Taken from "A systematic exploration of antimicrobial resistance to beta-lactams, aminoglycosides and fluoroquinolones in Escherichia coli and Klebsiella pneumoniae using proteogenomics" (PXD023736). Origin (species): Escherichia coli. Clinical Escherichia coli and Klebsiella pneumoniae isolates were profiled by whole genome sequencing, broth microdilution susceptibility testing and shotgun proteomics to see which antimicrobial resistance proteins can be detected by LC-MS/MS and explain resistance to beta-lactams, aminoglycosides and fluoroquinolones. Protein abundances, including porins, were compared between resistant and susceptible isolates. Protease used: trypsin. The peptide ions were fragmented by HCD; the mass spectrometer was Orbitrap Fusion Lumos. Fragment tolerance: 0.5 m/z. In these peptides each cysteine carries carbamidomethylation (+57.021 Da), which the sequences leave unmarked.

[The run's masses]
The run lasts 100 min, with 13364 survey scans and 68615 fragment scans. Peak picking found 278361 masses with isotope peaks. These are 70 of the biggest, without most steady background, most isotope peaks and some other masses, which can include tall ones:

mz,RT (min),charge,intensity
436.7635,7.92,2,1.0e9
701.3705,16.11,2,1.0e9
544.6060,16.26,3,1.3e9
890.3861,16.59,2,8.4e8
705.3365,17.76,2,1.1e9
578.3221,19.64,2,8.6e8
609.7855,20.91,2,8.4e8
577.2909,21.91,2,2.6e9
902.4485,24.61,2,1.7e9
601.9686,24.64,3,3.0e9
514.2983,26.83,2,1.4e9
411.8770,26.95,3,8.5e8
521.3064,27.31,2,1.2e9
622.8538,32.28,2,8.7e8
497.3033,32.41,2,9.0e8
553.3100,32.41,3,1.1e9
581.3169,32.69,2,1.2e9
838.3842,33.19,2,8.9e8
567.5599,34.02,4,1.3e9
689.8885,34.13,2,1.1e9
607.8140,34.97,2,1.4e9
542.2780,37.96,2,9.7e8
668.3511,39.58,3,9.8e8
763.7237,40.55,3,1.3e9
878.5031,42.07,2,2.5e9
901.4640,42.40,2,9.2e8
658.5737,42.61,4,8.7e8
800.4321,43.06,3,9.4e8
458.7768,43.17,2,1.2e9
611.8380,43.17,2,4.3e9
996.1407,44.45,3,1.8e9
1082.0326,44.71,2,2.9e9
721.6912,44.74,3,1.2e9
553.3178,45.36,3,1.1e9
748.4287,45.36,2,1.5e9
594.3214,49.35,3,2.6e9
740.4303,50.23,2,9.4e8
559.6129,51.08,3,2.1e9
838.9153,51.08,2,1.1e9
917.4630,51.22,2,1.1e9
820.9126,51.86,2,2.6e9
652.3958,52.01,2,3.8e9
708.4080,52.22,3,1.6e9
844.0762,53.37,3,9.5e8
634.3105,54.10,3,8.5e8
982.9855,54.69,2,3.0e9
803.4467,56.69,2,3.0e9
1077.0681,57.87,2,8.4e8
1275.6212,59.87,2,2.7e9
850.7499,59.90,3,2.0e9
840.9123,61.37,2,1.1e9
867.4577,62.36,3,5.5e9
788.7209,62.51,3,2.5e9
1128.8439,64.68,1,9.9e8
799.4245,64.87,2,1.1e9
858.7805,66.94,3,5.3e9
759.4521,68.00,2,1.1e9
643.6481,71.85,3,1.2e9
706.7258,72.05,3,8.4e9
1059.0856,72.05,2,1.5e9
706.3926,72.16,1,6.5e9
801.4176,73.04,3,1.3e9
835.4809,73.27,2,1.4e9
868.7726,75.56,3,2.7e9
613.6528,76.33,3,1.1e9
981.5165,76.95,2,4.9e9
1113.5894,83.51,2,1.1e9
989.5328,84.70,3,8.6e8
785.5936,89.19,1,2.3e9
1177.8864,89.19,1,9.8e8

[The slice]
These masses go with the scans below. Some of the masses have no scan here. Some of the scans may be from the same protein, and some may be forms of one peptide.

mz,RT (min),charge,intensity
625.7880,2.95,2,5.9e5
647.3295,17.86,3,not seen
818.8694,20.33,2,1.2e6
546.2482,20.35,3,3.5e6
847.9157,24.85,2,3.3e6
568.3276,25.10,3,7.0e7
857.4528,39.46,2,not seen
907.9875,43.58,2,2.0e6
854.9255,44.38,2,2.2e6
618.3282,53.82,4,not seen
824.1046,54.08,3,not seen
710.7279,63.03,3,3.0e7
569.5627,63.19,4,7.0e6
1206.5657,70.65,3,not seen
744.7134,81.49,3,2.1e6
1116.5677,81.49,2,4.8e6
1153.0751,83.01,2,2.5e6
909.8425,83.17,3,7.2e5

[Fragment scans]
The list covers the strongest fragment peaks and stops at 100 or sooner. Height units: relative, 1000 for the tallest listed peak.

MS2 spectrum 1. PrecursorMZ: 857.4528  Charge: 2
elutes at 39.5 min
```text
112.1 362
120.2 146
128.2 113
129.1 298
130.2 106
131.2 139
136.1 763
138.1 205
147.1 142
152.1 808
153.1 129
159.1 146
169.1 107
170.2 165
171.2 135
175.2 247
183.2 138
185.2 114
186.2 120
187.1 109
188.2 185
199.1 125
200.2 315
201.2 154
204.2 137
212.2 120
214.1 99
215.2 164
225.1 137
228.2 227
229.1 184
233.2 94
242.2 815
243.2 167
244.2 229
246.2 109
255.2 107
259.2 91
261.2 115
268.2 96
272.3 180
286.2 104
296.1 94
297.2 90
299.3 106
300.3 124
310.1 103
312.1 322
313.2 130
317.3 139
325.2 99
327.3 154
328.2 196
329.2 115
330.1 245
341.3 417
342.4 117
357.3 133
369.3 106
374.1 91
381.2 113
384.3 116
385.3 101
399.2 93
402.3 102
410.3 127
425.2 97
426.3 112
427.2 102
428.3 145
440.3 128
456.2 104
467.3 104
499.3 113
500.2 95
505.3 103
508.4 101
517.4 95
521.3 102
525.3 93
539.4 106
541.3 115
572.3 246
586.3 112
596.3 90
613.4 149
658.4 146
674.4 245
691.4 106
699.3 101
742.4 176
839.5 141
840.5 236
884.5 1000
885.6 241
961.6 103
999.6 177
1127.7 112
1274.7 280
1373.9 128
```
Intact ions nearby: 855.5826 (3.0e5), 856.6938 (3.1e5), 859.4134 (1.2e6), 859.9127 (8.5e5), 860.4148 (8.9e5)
Explained peaks: y1 at 175.2; y2 at 272.3; y4 at 499.3; y5 at 586.3; y8 at 884.5; y9 at 999.6; y10 at 1127.7; y11 at 1274.7; y12 at 1373.9; b2 at 242.2; b3 at 341.3; b4 at 440.3; y2-NH3 at 255.2; y3-NH3 at 369.3; b2-NH3 at 225.1; a2 at 214.1; imm(F) at 120.2; y8 13C at 885.6
Candidate peptides:
1. IQVVFQDPNSSLNPR	0.99
From: Uncharacterized ABC transporter ATP-binding protein YejF (yejF, P33916)

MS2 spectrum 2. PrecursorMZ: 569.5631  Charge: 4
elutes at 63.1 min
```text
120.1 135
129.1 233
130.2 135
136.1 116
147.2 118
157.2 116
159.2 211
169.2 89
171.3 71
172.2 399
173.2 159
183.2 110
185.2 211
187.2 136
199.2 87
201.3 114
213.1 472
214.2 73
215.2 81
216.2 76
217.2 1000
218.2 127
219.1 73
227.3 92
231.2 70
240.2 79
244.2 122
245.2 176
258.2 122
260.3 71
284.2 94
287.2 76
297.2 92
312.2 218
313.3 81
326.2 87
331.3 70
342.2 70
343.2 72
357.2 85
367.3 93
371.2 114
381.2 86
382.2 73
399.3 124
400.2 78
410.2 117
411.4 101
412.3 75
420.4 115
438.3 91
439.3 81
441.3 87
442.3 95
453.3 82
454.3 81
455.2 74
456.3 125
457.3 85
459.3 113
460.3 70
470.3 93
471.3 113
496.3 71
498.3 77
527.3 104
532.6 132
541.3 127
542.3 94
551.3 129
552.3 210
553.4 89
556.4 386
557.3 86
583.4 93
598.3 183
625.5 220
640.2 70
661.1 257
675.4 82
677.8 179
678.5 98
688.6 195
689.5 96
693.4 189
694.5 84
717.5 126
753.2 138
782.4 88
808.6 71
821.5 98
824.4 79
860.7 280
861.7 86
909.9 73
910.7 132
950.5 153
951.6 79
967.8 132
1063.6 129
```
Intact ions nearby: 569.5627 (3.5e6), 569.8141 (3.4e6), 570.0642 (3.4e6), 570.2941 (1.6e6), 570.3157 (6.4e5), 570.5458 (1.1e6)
Explained peaks: y1 at 147.2; y2 at 260.3; y3 at 331.3; y4 at 459.3; y5 at 556.4; y6 at 693.4; y7 at 821.5; y8 at 950.5; y9 at 1063.6; y10²⁺ at 625.5; y11²⁺ at 661.1; y12²⁺ at 717.5; y13²⁺ at 753.2; y16²⁺ at 909.9; y17²⁺ at 967.8; b2 at 245.2; b3 at 342.2; y1-H2O at 129.1; y4-NH3 at 442.3; b8-H2O at 824.4; a2 at 217.2; y4-H2O or y11³⁺ at 441.3; y15²⁺ or b15²⁺ at 860.7; imm(W) at 159.2; y5 13C at 557.3; y6 13C at 694.5; y8 13C at 951.6
Candidate peptides:
1. MIPDVSQALAWLEKHPQALK	0.99
From: Glutamate--cysteine ligase (gshA, Q8X900)

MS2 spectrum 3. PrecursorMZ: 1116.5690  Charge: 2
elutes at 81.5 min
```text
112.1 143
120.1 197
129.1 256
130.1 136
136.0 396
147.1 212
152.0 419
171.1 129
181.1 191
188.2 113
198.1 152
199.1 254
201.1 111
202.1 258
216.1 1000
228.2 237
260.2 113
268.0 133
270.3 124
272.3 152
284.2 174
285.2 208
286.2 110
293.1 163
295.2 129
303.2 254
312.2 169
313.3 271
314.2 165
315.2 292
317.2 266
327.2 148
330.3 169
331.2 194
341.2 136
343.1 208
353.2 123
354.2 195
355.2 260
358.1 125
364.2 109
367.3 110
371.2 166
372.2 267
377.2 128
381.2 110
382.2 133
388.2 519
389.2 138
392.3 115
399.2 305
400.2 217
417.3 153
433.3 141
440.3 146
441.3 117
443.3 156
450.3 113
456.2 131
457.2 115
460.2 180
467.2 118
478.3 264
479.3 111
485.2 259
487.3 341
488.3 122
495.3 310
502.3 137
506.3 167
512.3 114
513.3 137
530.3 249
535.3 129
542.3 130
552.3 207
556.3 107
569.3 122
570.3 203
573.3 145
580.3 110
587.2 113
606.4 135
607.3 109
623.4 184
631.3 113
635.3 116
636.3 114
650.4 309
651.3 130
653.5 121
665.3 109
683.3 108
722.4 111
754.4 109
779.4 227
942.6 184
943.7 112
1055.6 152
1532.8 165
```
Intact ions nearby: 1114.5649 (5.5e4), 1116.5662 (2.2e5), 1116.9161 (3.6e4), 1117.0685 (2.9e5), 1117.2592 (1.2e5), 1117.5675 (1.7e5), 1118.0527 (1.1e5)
Explained peaks: y1 at 147.1; y2 at 260.2; y3 at 317.2; y4 at 388.2; y5 at 487.3; y6 at 650.4; y7 at 779.4; y8 at 942.6; y9 at 1055.6; y13 at 1532.8; b2 at 216.1; b3 at 303.2; b4 at 417.3; b5 at 530.3; b6 at 587.2; y1-H2O at 129.1; y4-NH3 at 371.2; b2-H2O at 198.1; b2-NH3 at 199.1; b3-H2O at 285.2; b4-H2O at 399.2; b5-H2O at 512.3; b5-NH3 at 513.3; b6-H2O at 569.3; b6-NH3 at 570.3; b7-NH3 at 683.3; a2 at 188.2; a5 at 502.3; imm(F) at 120.1; imm(Y) at 136.0; y5 13C at 488.3; y6 13C at 651.3; y8 13C at 943.7
Candidate peptides:
1. SQSNLGITFNDLYEYVAGLK	0.99
From: Glutamate--cysteine ligase (gshA, Q8X900)

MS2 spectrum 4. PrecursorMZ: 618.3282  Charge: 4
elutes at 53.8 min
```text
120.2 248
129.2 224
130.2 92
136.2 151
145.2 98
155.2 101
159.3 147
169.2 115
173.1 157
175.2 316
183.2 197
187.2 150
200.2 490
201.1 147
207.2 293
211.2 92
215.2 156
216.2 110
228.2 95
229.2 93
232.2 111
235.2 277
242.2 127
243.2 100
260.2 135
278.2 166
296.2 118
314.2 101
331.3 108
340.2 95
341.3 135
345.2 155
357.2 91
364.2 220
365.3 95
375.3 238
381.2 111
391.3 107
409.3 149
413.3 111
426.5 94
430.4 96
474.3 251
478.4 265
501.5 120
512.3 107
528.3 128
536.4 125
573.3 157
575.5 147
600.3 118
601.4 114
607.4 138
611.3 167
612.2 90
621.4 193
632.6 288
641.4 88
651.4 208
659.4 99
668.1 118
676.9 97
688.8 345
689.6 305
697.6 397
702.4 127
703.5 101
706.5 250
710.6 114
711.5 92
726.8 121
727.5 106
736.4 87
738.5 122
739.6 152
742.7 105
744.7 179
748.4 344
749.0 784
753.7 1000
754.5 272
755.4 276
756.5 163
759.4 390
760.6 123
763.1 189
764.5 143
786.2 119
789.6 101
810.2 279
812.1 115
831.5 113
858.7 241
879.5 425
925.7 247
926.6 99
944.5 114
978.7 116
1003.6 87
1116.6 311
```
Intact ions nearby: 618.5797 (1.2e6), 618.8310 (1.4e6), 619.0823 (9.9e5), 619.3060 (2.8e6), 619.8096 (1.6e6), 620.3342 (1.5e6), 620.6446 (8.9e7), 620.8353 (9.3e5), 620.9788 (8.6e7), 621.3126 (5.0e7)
Explained peaks: y1 at 175.2; y3 at 375.3; y4 at 474.3; y5 at 621.4; y6 at 736.4; y10²⁺ at 632.6; y11²⁺ at 688.8; y12²⁺ at 753.7; y13²⁺ at 810.2; y14²⁺ at 858.7; y18³⁺ at 748.4; b2 at 228.2; b3 at 341.3; b6 at 755.4; b15²⁺ at 925.7; a2 at 200.2; imm(F) at 120.2; b6 13C at 756.5
Candidate peptides:
1. NLLREEPLEILREEDFVAER	0.99
From: Glutamate--cysteine ligase (gshA, Q8X900)

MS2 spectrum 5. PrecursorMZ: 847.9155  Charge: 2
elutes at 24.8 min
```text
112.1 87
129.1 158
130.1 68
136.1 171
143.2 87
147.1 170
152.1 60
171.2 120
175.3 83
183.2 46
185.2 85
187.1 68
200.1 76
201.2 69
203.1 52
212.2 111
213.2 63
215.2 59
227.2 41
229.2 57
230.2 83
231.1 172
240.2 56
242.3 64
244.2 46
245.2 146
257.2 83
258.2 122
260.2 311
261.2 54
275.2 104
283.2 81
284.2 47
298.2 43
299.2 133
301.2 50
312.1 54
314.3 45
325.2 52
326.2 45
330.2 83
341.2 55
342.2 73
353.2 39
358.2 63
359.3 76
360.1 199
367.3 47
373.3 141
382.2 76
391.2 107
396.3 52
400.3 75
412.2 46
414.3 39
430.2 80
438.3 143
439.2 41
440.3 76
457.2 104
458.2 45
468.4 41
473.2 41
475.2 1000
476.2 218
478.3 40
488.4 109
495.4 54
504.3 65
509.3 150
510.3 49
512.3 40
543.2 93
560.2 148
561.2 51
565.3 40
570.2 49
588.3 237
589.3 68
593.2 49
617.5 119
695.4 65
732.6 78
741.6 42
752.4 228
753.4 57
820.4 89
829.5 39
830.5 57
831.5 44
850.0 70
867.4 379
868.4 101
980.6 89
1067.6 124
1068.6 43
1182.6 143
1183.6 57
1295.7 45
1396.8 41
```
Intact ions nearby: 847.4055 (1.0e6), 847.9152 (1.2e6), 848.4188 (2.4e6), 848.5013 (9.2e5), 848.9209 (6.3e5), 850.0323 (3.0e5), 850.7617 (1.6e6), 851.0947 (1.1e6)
Explained peaks: y1 at 147.1; y2 at 275.2; y3 at 438.3; y4 at 509.3; y6 at 695.4; y7 at 752.4; y8 at 867.4; y9 at 980.6; y10 at 1067.6; y11 at 1182.6; y12 at 1295.7; y13 at 1396.8; b2 at 171.2; b3 at 299.2; b4 at 400.3; y1-H2O at 129.1; y2-H2O at 257.2; y2-NH3 at 258.2; b4-H2O at 382.2; b5-H2O at 495.4; a2 at 143.2; imm(Y) at 136.1; y3 13C at 439.2; y4 13C at 510.3; y7 13C at 753.4; y8 13C at 868.4; y10 13C at 1068.6; y11 13C at 1183.6
Candidate peptides:
1. VAQTLDSIN[+0.9840]GGEAYQK	0.98
From: Glutamate--cysteine ligase (gshA, Q8X900)

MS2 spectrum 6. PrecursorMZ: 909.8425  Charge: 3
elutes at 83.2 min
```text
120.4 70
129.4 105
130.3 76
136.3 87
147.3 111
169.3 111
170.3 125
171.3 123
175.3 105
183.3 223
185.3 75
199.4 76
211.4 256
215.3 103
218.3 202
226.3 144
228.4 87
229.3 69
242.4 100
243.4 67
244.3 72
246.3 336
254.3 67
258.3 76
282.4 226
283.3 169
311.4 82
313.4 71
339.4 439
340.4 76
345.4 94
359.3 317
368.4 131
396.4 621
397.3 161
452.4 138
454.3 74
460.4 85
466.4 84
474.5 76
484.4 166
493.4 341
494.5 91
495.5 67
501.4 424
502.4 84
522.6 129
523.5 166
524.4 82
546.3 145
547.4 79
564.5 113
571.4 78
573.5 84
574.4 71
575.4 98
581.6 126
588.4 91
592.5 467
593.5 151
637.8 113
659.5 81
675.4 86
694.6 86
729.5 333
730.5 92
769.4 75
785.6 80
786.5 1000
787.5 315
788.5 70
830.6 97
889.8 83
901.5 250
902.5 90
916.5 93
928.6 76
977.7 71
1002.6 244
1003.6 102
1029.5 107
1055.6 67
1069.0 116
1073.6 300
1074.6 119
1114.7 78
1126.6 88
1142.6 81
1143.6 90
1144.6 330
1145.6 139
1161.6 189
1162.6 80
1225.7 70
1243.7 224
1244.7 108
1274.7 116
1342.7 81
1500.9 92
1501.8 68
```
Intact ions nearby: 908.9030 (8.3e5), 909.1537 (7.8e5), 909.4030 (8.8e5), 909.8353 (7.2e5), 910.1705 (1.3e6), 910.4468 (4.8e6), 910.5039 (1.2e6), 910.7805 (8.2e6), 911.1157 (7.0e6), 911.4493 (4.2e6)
Explained peaks: y1 at 175.3; y11 at 1274.7; y11²⁺ at 637.8; y21²⁺ at 1243.7; y2-H2O at 254.3; y7-H2O at 769.4; a7 at 830.6; b4 or b11³⁺ at 452.4; b9²⁺ or y10²⁺ at 564.5
Candidate peptides:
1. QLLPIRHRIQVVFQDPNSSLNPR	0.55
2. something unlisted	0.45
From: Uncharacterized ABC transporter ATP-binding protein YejF (yejF, P33916), if the peptide is right

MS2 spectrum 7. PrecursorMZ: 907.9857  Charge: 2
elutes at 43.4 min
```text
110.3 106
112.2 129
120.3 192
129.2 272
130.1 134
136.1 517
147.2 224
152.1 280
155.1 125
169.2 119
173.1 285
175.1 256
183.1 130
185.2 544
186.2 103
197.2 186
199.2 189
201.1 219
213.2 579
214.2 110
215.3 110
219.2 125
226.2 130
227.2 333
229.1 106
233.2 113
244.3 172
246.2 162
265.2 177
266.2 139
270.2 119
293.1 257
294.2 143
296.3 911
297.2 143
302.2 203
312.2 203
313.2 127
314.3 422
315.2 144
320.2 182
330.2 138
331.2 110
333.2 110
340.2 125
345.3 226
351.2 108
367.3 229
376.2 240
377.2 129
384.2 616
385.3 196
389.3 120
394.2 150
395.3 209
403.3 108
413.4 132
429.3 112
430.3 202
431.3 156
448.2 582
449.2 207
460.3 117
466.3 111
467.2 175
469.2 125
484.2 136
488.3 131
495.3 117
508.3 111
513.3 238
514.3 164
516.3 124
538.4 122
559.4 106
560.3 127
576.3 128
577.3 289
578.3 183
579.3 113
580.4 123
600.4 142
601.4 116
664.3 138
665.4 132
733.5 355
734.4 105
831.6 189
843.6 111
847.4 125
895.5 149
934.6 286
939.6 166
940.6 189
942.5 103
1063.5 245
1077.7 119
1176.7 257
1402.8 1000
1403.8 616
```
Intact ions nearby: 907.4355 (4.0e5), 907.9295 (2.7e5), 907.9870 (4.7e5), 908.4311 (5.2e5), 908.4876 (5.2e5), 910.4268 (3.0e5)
Explained peaks: y1 at 175.1; y2 at 246.2; y3 at 345.3; y4 at 508.3; y6 at 733.5; y7 at 847.4; y8 at 934.6; y9 at 1063.5; y10 at 1176.7; y12 at 1402.8; b2 at 213.2; b3 at 314.3; b4 at 413.4; b3-H2O at 296.3; b4-H2O at 395.3; a2 at 185.2; imm(Y) at 136.1; y12 13C at 1403.8
Candidate peptides:
1. VLTVPELESNPQYVAR	0.99
From: L-carnitine CoA-transferase (caiB, Q8XA32)

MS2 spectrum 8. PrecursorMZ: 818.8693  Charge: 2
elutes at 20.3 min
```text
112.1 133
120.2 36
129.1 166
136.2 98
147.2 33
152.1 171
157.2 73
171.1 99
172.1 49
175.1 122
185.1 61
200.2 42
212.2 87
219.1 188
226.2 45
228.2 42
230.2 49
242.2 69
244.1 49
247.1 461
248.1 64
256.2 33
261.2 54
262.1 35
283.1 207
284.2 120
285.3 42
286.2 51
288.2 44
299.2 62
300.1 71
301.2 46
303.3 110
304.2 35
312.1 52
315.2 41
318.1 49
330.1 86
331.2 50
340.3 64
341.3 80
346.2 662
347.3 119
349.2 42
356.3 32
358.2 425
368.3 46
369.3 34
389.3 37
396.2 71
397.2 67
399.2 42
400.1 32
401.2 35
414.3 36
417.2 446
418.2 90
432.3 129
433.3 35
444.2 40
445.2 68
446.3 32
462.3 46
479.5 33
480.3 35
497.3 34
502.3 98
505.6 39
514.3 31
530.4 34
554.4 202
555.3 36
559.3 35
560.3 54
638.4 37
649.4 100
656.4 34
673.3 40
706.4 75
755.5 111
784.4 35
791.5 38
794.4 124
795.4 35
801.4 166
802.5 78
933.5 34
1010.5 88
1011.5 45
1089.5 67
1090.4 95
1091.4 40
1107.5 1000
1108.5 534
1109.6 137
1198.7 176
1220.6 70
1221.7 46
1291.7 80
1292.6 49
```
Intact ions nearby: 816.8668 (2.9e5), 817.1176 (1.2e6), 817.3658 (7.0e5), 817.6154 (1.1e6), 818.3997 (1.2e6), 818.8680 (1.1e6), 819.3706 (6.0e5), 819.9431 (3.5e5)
Explained peaks: y1 at 175.1; y2 at 303.3; y3 at 432.3; y6 at 794.4; y7²⁺ at 462.3; y8 at 1010.5; y9 at 1107.5; y9²⁺ at 554.4; y10 at 1220.6; y11 at 1291.7; b2 at 247.1; b3 at 346.2; b4 at 417.2; b10 at 1090.4; y1-H2O at 157.2; y2-NH3 at 286.2; y3-H2O at 414.3; y9-H2O at 1089.5; b4-H2O at 399.2; a2 at 219.1; a3 at 318.1; a5 at 502.3; b4 13C at 418.2; y3 13C at 433.3; y6 13C at 795.4; y8 13C at 1011.5; b10 13C at 1091.4; y9 13C at 1108.5; y10 13C at 1221.7; y11 13C at 1292.6
Candidate peptides:
1. DMVAIPSESCDEKR	0.99
From: Uncharacterized protein YgeY (ygeY, P65809)

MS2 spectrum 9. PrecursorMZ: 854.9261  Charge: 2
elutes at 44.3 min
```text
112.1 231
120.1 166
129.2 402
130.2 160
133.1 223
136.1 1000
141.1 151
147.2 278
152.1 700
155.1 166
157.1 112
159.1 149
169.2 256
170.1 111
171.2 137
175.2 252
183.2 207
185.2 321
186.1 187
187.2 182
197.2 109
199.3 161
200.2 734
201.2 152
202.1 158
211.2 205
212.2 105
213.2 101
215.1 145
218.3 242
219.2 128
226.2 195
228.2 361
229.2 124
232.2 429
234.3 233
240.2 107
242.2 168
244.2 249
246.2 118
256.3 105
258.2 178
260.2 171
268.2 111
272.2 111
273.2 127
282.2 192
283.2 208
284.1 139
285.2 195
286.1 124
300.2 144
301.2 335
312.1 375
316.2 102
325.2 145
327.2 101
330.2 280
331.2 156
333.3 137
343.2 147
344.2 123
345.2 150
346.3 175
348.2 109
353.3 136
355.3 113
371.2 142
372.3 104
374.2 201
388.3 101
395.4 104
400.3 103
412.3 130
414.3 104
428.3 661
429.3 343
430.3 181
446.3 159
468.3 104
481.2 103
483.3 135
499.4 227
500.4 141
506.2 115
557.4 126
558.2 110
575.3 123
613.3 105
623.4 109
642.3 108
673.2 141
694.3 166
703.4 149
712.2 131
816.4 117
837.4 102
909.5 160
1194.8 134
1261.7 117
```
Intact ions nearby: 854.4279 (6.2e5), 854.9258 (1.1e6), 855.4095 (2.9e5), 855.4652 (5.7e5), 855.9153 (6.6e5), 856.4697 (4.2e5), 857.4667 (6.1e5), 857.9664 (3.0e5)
Explained peaks: y1 at 147.2; y2 at 234.3; y3 at 333.3; y4 at 446.3; y5 at 575.3; y6 at 703.4; y7 at 816.4; y11 at 1261.7; b2 at 228.2; b3 at 285.2; y1-H2O at 129.2; y3-NH3 at 316.2; y4-H2O at 428.3; y5-H2O at 557.4; b2-NH3 at 211.2; b3-NH3 at 268.2; a2 at 200.2; imm(Y) at 136.1
Candidate peptides:
1. NIGYSENDIQELVSK	0.99
From: L-carnitine CoA-transferase (caiB, Q8XA32)

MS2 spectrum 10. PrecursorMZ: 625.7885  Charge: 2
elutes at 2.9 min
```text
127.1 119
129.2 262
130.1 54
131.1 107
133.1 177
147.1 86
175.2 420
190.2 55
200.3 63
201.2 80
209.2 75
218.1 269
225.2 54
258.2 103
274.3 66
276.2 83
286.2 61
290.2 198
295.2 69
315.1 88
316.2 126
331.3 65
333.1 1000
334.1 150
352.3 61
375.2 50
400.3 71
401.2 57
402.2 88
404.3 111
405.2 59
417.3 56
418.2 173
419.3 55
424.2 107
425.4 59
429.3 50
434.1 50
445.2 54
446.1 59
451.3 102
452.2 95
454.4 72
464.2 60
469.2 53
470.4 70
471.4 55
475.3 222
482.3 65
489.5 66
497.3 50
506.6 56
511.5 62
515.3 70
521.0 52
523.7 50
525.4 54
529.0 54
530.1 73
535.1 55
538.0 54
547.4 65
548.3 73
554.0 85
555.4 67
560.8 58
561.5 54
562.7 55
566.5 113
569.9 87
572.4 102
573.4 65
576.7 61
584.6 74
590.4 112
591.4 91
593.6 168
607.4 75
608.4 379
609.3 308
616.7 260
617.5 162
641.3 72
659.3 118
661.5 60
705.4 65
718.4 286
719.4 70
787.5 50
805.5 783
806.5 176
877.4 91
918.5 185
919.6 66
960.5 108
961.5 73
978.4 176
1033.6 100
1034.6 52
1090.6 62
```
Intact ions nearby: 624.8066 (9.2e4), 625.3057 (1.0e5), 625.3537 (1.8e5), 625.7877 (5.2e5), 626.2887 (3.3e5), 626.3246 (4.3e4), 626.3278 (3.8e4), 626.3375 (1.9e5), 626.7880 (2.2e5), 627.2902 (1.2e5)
Explained peaks: y1 at 147.1; y2 at 276.2; y3 at 404.3; y4 at 475.3; y5 at 590.4; y7 at 718.4; y8 at 805.5; y9 at 918.5; y10 at 1033.6; y11 at 1090.6; b2 at 218.1; b3 at 333.1; y1-H2O at 129.2; y8-H2O at 787.5; b3-H2O at 315.1; b5-H2O at 515.3; a1 at 133.1; a2 at 190.2; a4 at 418.2; y5-H2O or b6-H2O at 572.4; precursor-H2O²⁺ at 616.7; y7 13C at 719.4; y8 13C at 806.5; y9 13C at 919.6; y10 13C at 1034.6
Candidate peptides:
1. CGDISGADAKEK	0.99
From: Glutamate--cysteine ligase (gshA, Q8X900)

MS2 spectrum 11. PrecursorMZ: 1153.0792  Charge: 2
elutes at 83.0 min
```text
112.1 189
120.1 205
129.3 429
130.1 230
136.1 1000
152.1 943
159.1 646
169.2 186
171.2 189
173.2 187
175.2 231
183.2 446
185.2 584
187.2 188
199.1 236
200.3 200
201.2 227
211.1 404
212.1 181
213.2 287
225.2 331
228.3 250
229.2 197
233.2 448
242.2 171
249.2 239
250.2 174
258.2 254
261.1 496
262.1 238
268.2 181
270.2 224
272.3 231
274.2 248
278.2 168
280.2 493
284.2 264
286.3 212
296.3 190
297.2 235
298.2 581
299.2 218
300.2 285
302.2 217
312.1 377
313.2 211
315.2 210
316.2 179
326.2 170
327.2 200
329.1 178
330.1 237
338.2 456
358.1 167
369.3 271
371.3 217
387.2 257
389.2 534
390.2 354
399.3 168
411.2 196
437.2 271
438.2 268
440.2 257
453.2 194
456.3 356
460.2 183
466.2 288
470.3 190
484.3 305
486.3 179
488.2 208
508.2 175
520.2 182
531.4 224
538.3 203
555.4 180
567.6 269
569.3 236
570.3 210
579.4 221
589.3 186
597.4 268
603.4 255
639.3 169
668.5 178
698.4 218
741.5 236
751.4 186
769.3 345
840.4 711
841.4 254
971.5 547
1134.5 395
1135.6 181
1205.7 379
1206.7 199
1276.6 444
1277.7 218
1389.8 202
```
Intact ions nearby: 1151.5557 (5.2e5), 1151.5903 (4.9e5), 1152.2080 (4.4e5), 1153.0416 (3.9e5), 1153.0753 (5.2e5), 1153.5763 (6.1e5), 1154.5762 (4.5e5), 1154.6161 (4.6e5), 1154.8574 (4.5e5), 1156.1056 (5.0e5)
Explained peaks: y2 at 249.2; b2 at 225.2; b3 at 338.2; b4 at 437.2; b5 at 538.3; b6 at 698.4; b7 at 769.3; b8 at 840.4; b9 at 971.5; b10 at 1134.5; b11 at 1205.7; b12 at 1276.6; b13 at 1389.8; b5-H2O at 520.2; b7-H2O at 751.4; a7 at 741.5; imm(Y) at 136.1; imm(W) at 159.1; b8 13C at 841.4; b10 13C at 1135.6; b11 13C at 1206.7; b12 13C at 1277.7
Candidate peptides:
1. SHLVTCAAMYAAIPLSWLATE	0.90
From: Uncharacterized protein YgeY (ygeY, P65809)

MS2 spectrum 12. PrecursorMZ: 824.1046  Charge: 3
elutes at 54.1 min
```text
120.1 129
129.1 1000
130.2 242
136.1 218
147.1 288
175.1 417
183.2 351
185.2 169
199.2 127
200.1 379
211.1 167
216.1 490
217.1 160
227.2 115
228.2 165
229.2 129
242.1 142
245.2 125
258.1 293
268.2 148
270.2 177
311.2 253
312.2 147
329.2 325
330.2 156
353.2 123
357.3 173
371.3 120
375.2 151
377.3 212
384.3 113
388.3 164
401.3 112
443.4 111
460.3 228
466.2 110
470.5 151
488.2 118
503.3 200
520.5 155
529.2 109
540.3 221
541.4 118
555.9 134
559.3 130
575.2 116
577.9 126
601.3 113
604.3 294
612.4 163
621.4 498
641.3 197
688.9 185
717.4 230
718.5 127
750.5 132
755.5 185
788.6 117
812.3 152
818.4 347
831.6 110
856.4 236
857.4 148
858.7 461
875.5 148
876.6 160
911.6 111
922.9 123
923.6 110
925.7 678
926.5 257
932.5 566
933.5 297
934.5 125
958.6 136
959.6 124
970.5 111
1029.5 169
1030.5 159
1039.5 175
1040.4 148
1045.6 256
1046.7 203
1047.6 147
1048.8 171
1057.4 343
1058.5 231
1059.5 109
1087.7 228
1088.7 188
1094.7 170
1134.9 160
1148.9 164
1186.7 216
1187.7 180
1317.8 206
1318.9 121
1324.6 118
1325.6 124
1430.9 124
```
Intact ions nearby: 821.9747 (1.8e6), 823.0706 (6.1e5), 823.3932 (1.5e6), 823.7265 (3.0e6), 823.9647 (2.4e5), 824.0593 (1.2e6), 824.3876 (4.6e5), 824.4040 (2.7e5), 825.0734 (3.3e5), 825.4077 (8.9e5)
Same neutral mass as scan 4, at another charge and at about the same time. The peaks in common include that scan's b2, b6, b15²⁺, y1, y3, y5, y11²⁺ and y14²⁺.
Explained peaks: y1 at 175.1; y3 at 375.2; y5 at 621.4; y11²⁺ at 688.9; y14²⁺ at 858.7; y15²⁺ at 922.9; b2 at 228.2; b6 at 755.5; b9 at 1094.7; b15²⁺ at 925.7; b17²⁺ at 1048.8; b19²⁺ at 1148.9; b2-NH3 at 211.1; a2 at 200.1; b10²⁺ or y5-NH3 at 604.3; precursor-H2O³⁺ at 818.4; imm(F) at 120.1
Candidate peptides:
1. NLLREEPLEILREEDFVAER	0.90
From: Glutamate--cysteine ligase (gshA, Q8X900)

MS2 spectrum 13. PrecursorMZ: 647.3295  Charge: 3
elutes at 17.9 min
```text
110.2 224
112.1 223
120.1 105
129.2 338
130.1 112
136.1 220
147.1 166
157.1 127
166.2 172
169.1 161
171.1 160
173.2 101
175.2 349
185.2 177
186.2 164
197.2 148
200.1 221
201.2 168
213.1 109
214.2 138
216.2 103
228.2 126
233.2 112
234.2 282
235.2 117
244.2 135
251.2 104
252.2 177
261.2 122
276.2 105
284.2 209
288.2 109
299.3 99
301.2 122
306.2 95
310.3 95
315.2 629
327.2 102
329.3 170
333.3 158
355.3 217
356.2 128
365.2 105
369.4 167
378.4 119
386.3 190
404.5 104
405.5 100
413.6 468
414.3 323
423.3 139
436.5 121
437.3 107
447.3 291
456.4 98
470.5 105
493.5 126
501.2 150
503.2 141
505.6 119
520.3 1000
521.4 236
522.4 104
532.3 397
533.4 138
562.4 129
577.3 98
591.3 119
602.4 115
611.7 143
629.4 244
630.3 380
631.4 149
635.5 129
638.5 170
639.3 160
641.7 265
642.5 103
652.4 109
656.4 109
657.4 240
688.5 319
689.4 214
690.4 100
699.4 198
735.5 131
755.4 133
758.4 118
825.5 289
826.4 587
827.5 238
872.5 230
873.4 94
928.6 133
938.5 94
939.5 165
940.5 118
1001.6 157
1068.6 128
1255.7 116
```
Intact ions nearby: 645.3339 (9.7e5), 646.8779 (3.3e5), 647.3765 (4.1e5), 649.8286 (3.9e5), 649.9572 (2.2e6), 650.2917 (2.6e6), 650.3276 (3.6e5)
Explained peaks: y1 at 175.2; y2 at 276.2; y3 at 423.3; y4 at 520.3; y5 at 657.4; y6 at 758.4; y7 at 872.5; y8 at 1001.6; b2 at 200.1; b6 at 656.4; b7 at 755.4; b7²⁺ at 378.4; b8 at 826.4; b8²⁺ at 413.6; b9 at 939.5; b9²⁺ at 470.5; b10 at 1068.6; b12²⁺ at 642.5; y1-H2O at 157.1; imm(H) at 110.2; imm(F) at 120.1; y4 13C at 521.4; b8 13C at 827.5; y7 13C at 873.4; b9 13C at 940.5
Candidate peptides:
1. QANRGEVALENTHPFTR	0.99
From: Putative glutamine amidotransferase YafJ (yafJ, Q47147)

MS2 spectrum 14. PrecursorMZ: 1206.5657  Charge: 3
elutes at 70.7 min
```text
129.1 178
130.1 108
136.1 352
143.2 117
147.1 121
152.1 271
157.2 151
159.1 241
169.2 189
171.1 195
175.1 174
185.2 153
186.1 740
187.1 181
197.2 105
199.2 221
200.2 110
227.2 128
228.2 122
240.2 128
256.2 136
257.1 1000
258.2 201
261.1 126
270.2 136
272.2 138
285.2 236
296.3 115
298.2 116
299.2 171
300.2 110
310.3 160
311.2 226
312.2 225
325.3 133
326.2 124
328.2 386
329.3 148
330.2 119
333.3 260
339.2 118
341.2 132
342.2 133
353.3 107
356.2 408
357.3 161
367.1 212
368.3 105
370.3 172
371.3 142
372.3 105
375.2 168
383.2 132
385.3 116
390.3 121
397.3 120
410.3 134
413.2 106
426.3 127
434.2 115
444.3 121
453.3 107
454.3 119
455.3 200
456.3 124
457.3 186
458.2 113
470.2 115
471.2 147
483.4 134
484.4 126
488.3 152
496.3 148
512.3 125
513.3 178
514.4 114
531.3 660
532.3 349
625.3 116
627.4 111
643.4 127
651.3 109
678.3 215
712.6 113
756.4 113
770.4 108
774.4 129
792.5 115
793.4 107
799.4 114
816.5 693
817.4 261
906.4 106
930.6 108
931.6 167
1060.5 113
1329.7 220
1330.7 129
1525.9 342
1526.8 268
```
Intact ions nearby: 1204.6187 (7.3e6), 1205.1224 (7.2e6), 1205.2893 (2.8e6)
Explained peaks: y1 at 147.1; y2 at 333.3; y3 at 434.2; y4 at 531.3; y5 at 678.3; y15²⁺ at 931.6; b2 at 186.1; b3 at 257.1; b4 at 356.2; b5 at 455.3; y4-H2O at 513.3; b4-NH3 at 339.2; a4 at 328.2; y1-H2O or b3²⁺ at 129.1; imm(Y) at 136.1; imm(W) at 159.1
Candidate peptides:
1. ANAVVSMYNYDRPSWTGLVYPTECYFPTWK picked at isotope +2	0.85
2. something unlisted	0.15
From: Uncharacterized protein YgeY (ygeY, P65809)

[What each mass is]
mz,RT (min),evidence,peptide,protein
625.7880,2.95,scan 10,CGDISGADAKEK,gshA
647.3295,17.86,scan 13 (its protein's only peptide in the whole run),QANRGEVALENTHPFTR,yafJ (rests on one peptide)
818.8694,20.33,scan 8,DMVAIPSESCDEKR,ygeY
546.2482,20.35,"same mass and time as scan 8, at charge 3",DMVAIPSESCDEKR,ygeY
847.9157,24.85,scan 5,VAQTLDSIN[+0.9840]GGEAYQK,gshA
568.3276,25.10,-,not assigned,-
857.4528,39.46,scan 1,IQVVFQDPNSSLNPR,yejF
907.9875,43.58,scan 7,VLTVPELESNPQYVAR,caiB
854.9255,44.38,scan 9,NIGYSENDIQELVSK,caiB
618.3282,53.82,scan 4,NLLREEPLEILREEDFVAER,gshA
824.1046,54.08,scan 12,NLLREEPLEILREEDFVAER,gshA
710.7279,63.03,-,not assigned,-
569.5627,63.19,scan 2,MIPDVSQALAWLEKHPQALK,gshA
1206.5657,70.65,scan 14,ANAVVSMYNYDRPSWTGLVYPTECYFPTWK picked at isotope +2,ygeY
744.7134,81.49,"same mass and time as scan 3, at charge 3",SQSNLGITFNDLYEYVAGLK,gshA
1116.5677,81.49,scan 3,SQSNLGITFNDLYEYVAGLK,gshA
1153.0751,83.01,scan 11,SHLVTCAAMYAAIPLSWLATE,ygeY
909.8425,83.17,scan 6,QLLPIRHRIQVVFQDPNSSLNPR (uncertain),"yejF, if the peptide is right"

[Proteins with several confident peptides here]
- Scans 2, 3, 4, 5, 10 and 12: 5 peptides of Glutamate--cysteine ligase (gshA, Q8X900). These scans cover residues 1-20, 164-175, 245-264, 416-431 and 473-492 of its 518 residues.
- Scans 7 and 9: 2 peptides of L-carnitine CoA-transferase (caiB, Q8XA32). These scans cover residues 322-337 and 384-398 of its 405 residues.
- Scans 8, 11 and 14: 3 peptides of Uncharacterized protein YgeY (ygeY, P65809). These scans cover residues 27-40, 288-317 and 383-403 of its 403 residues.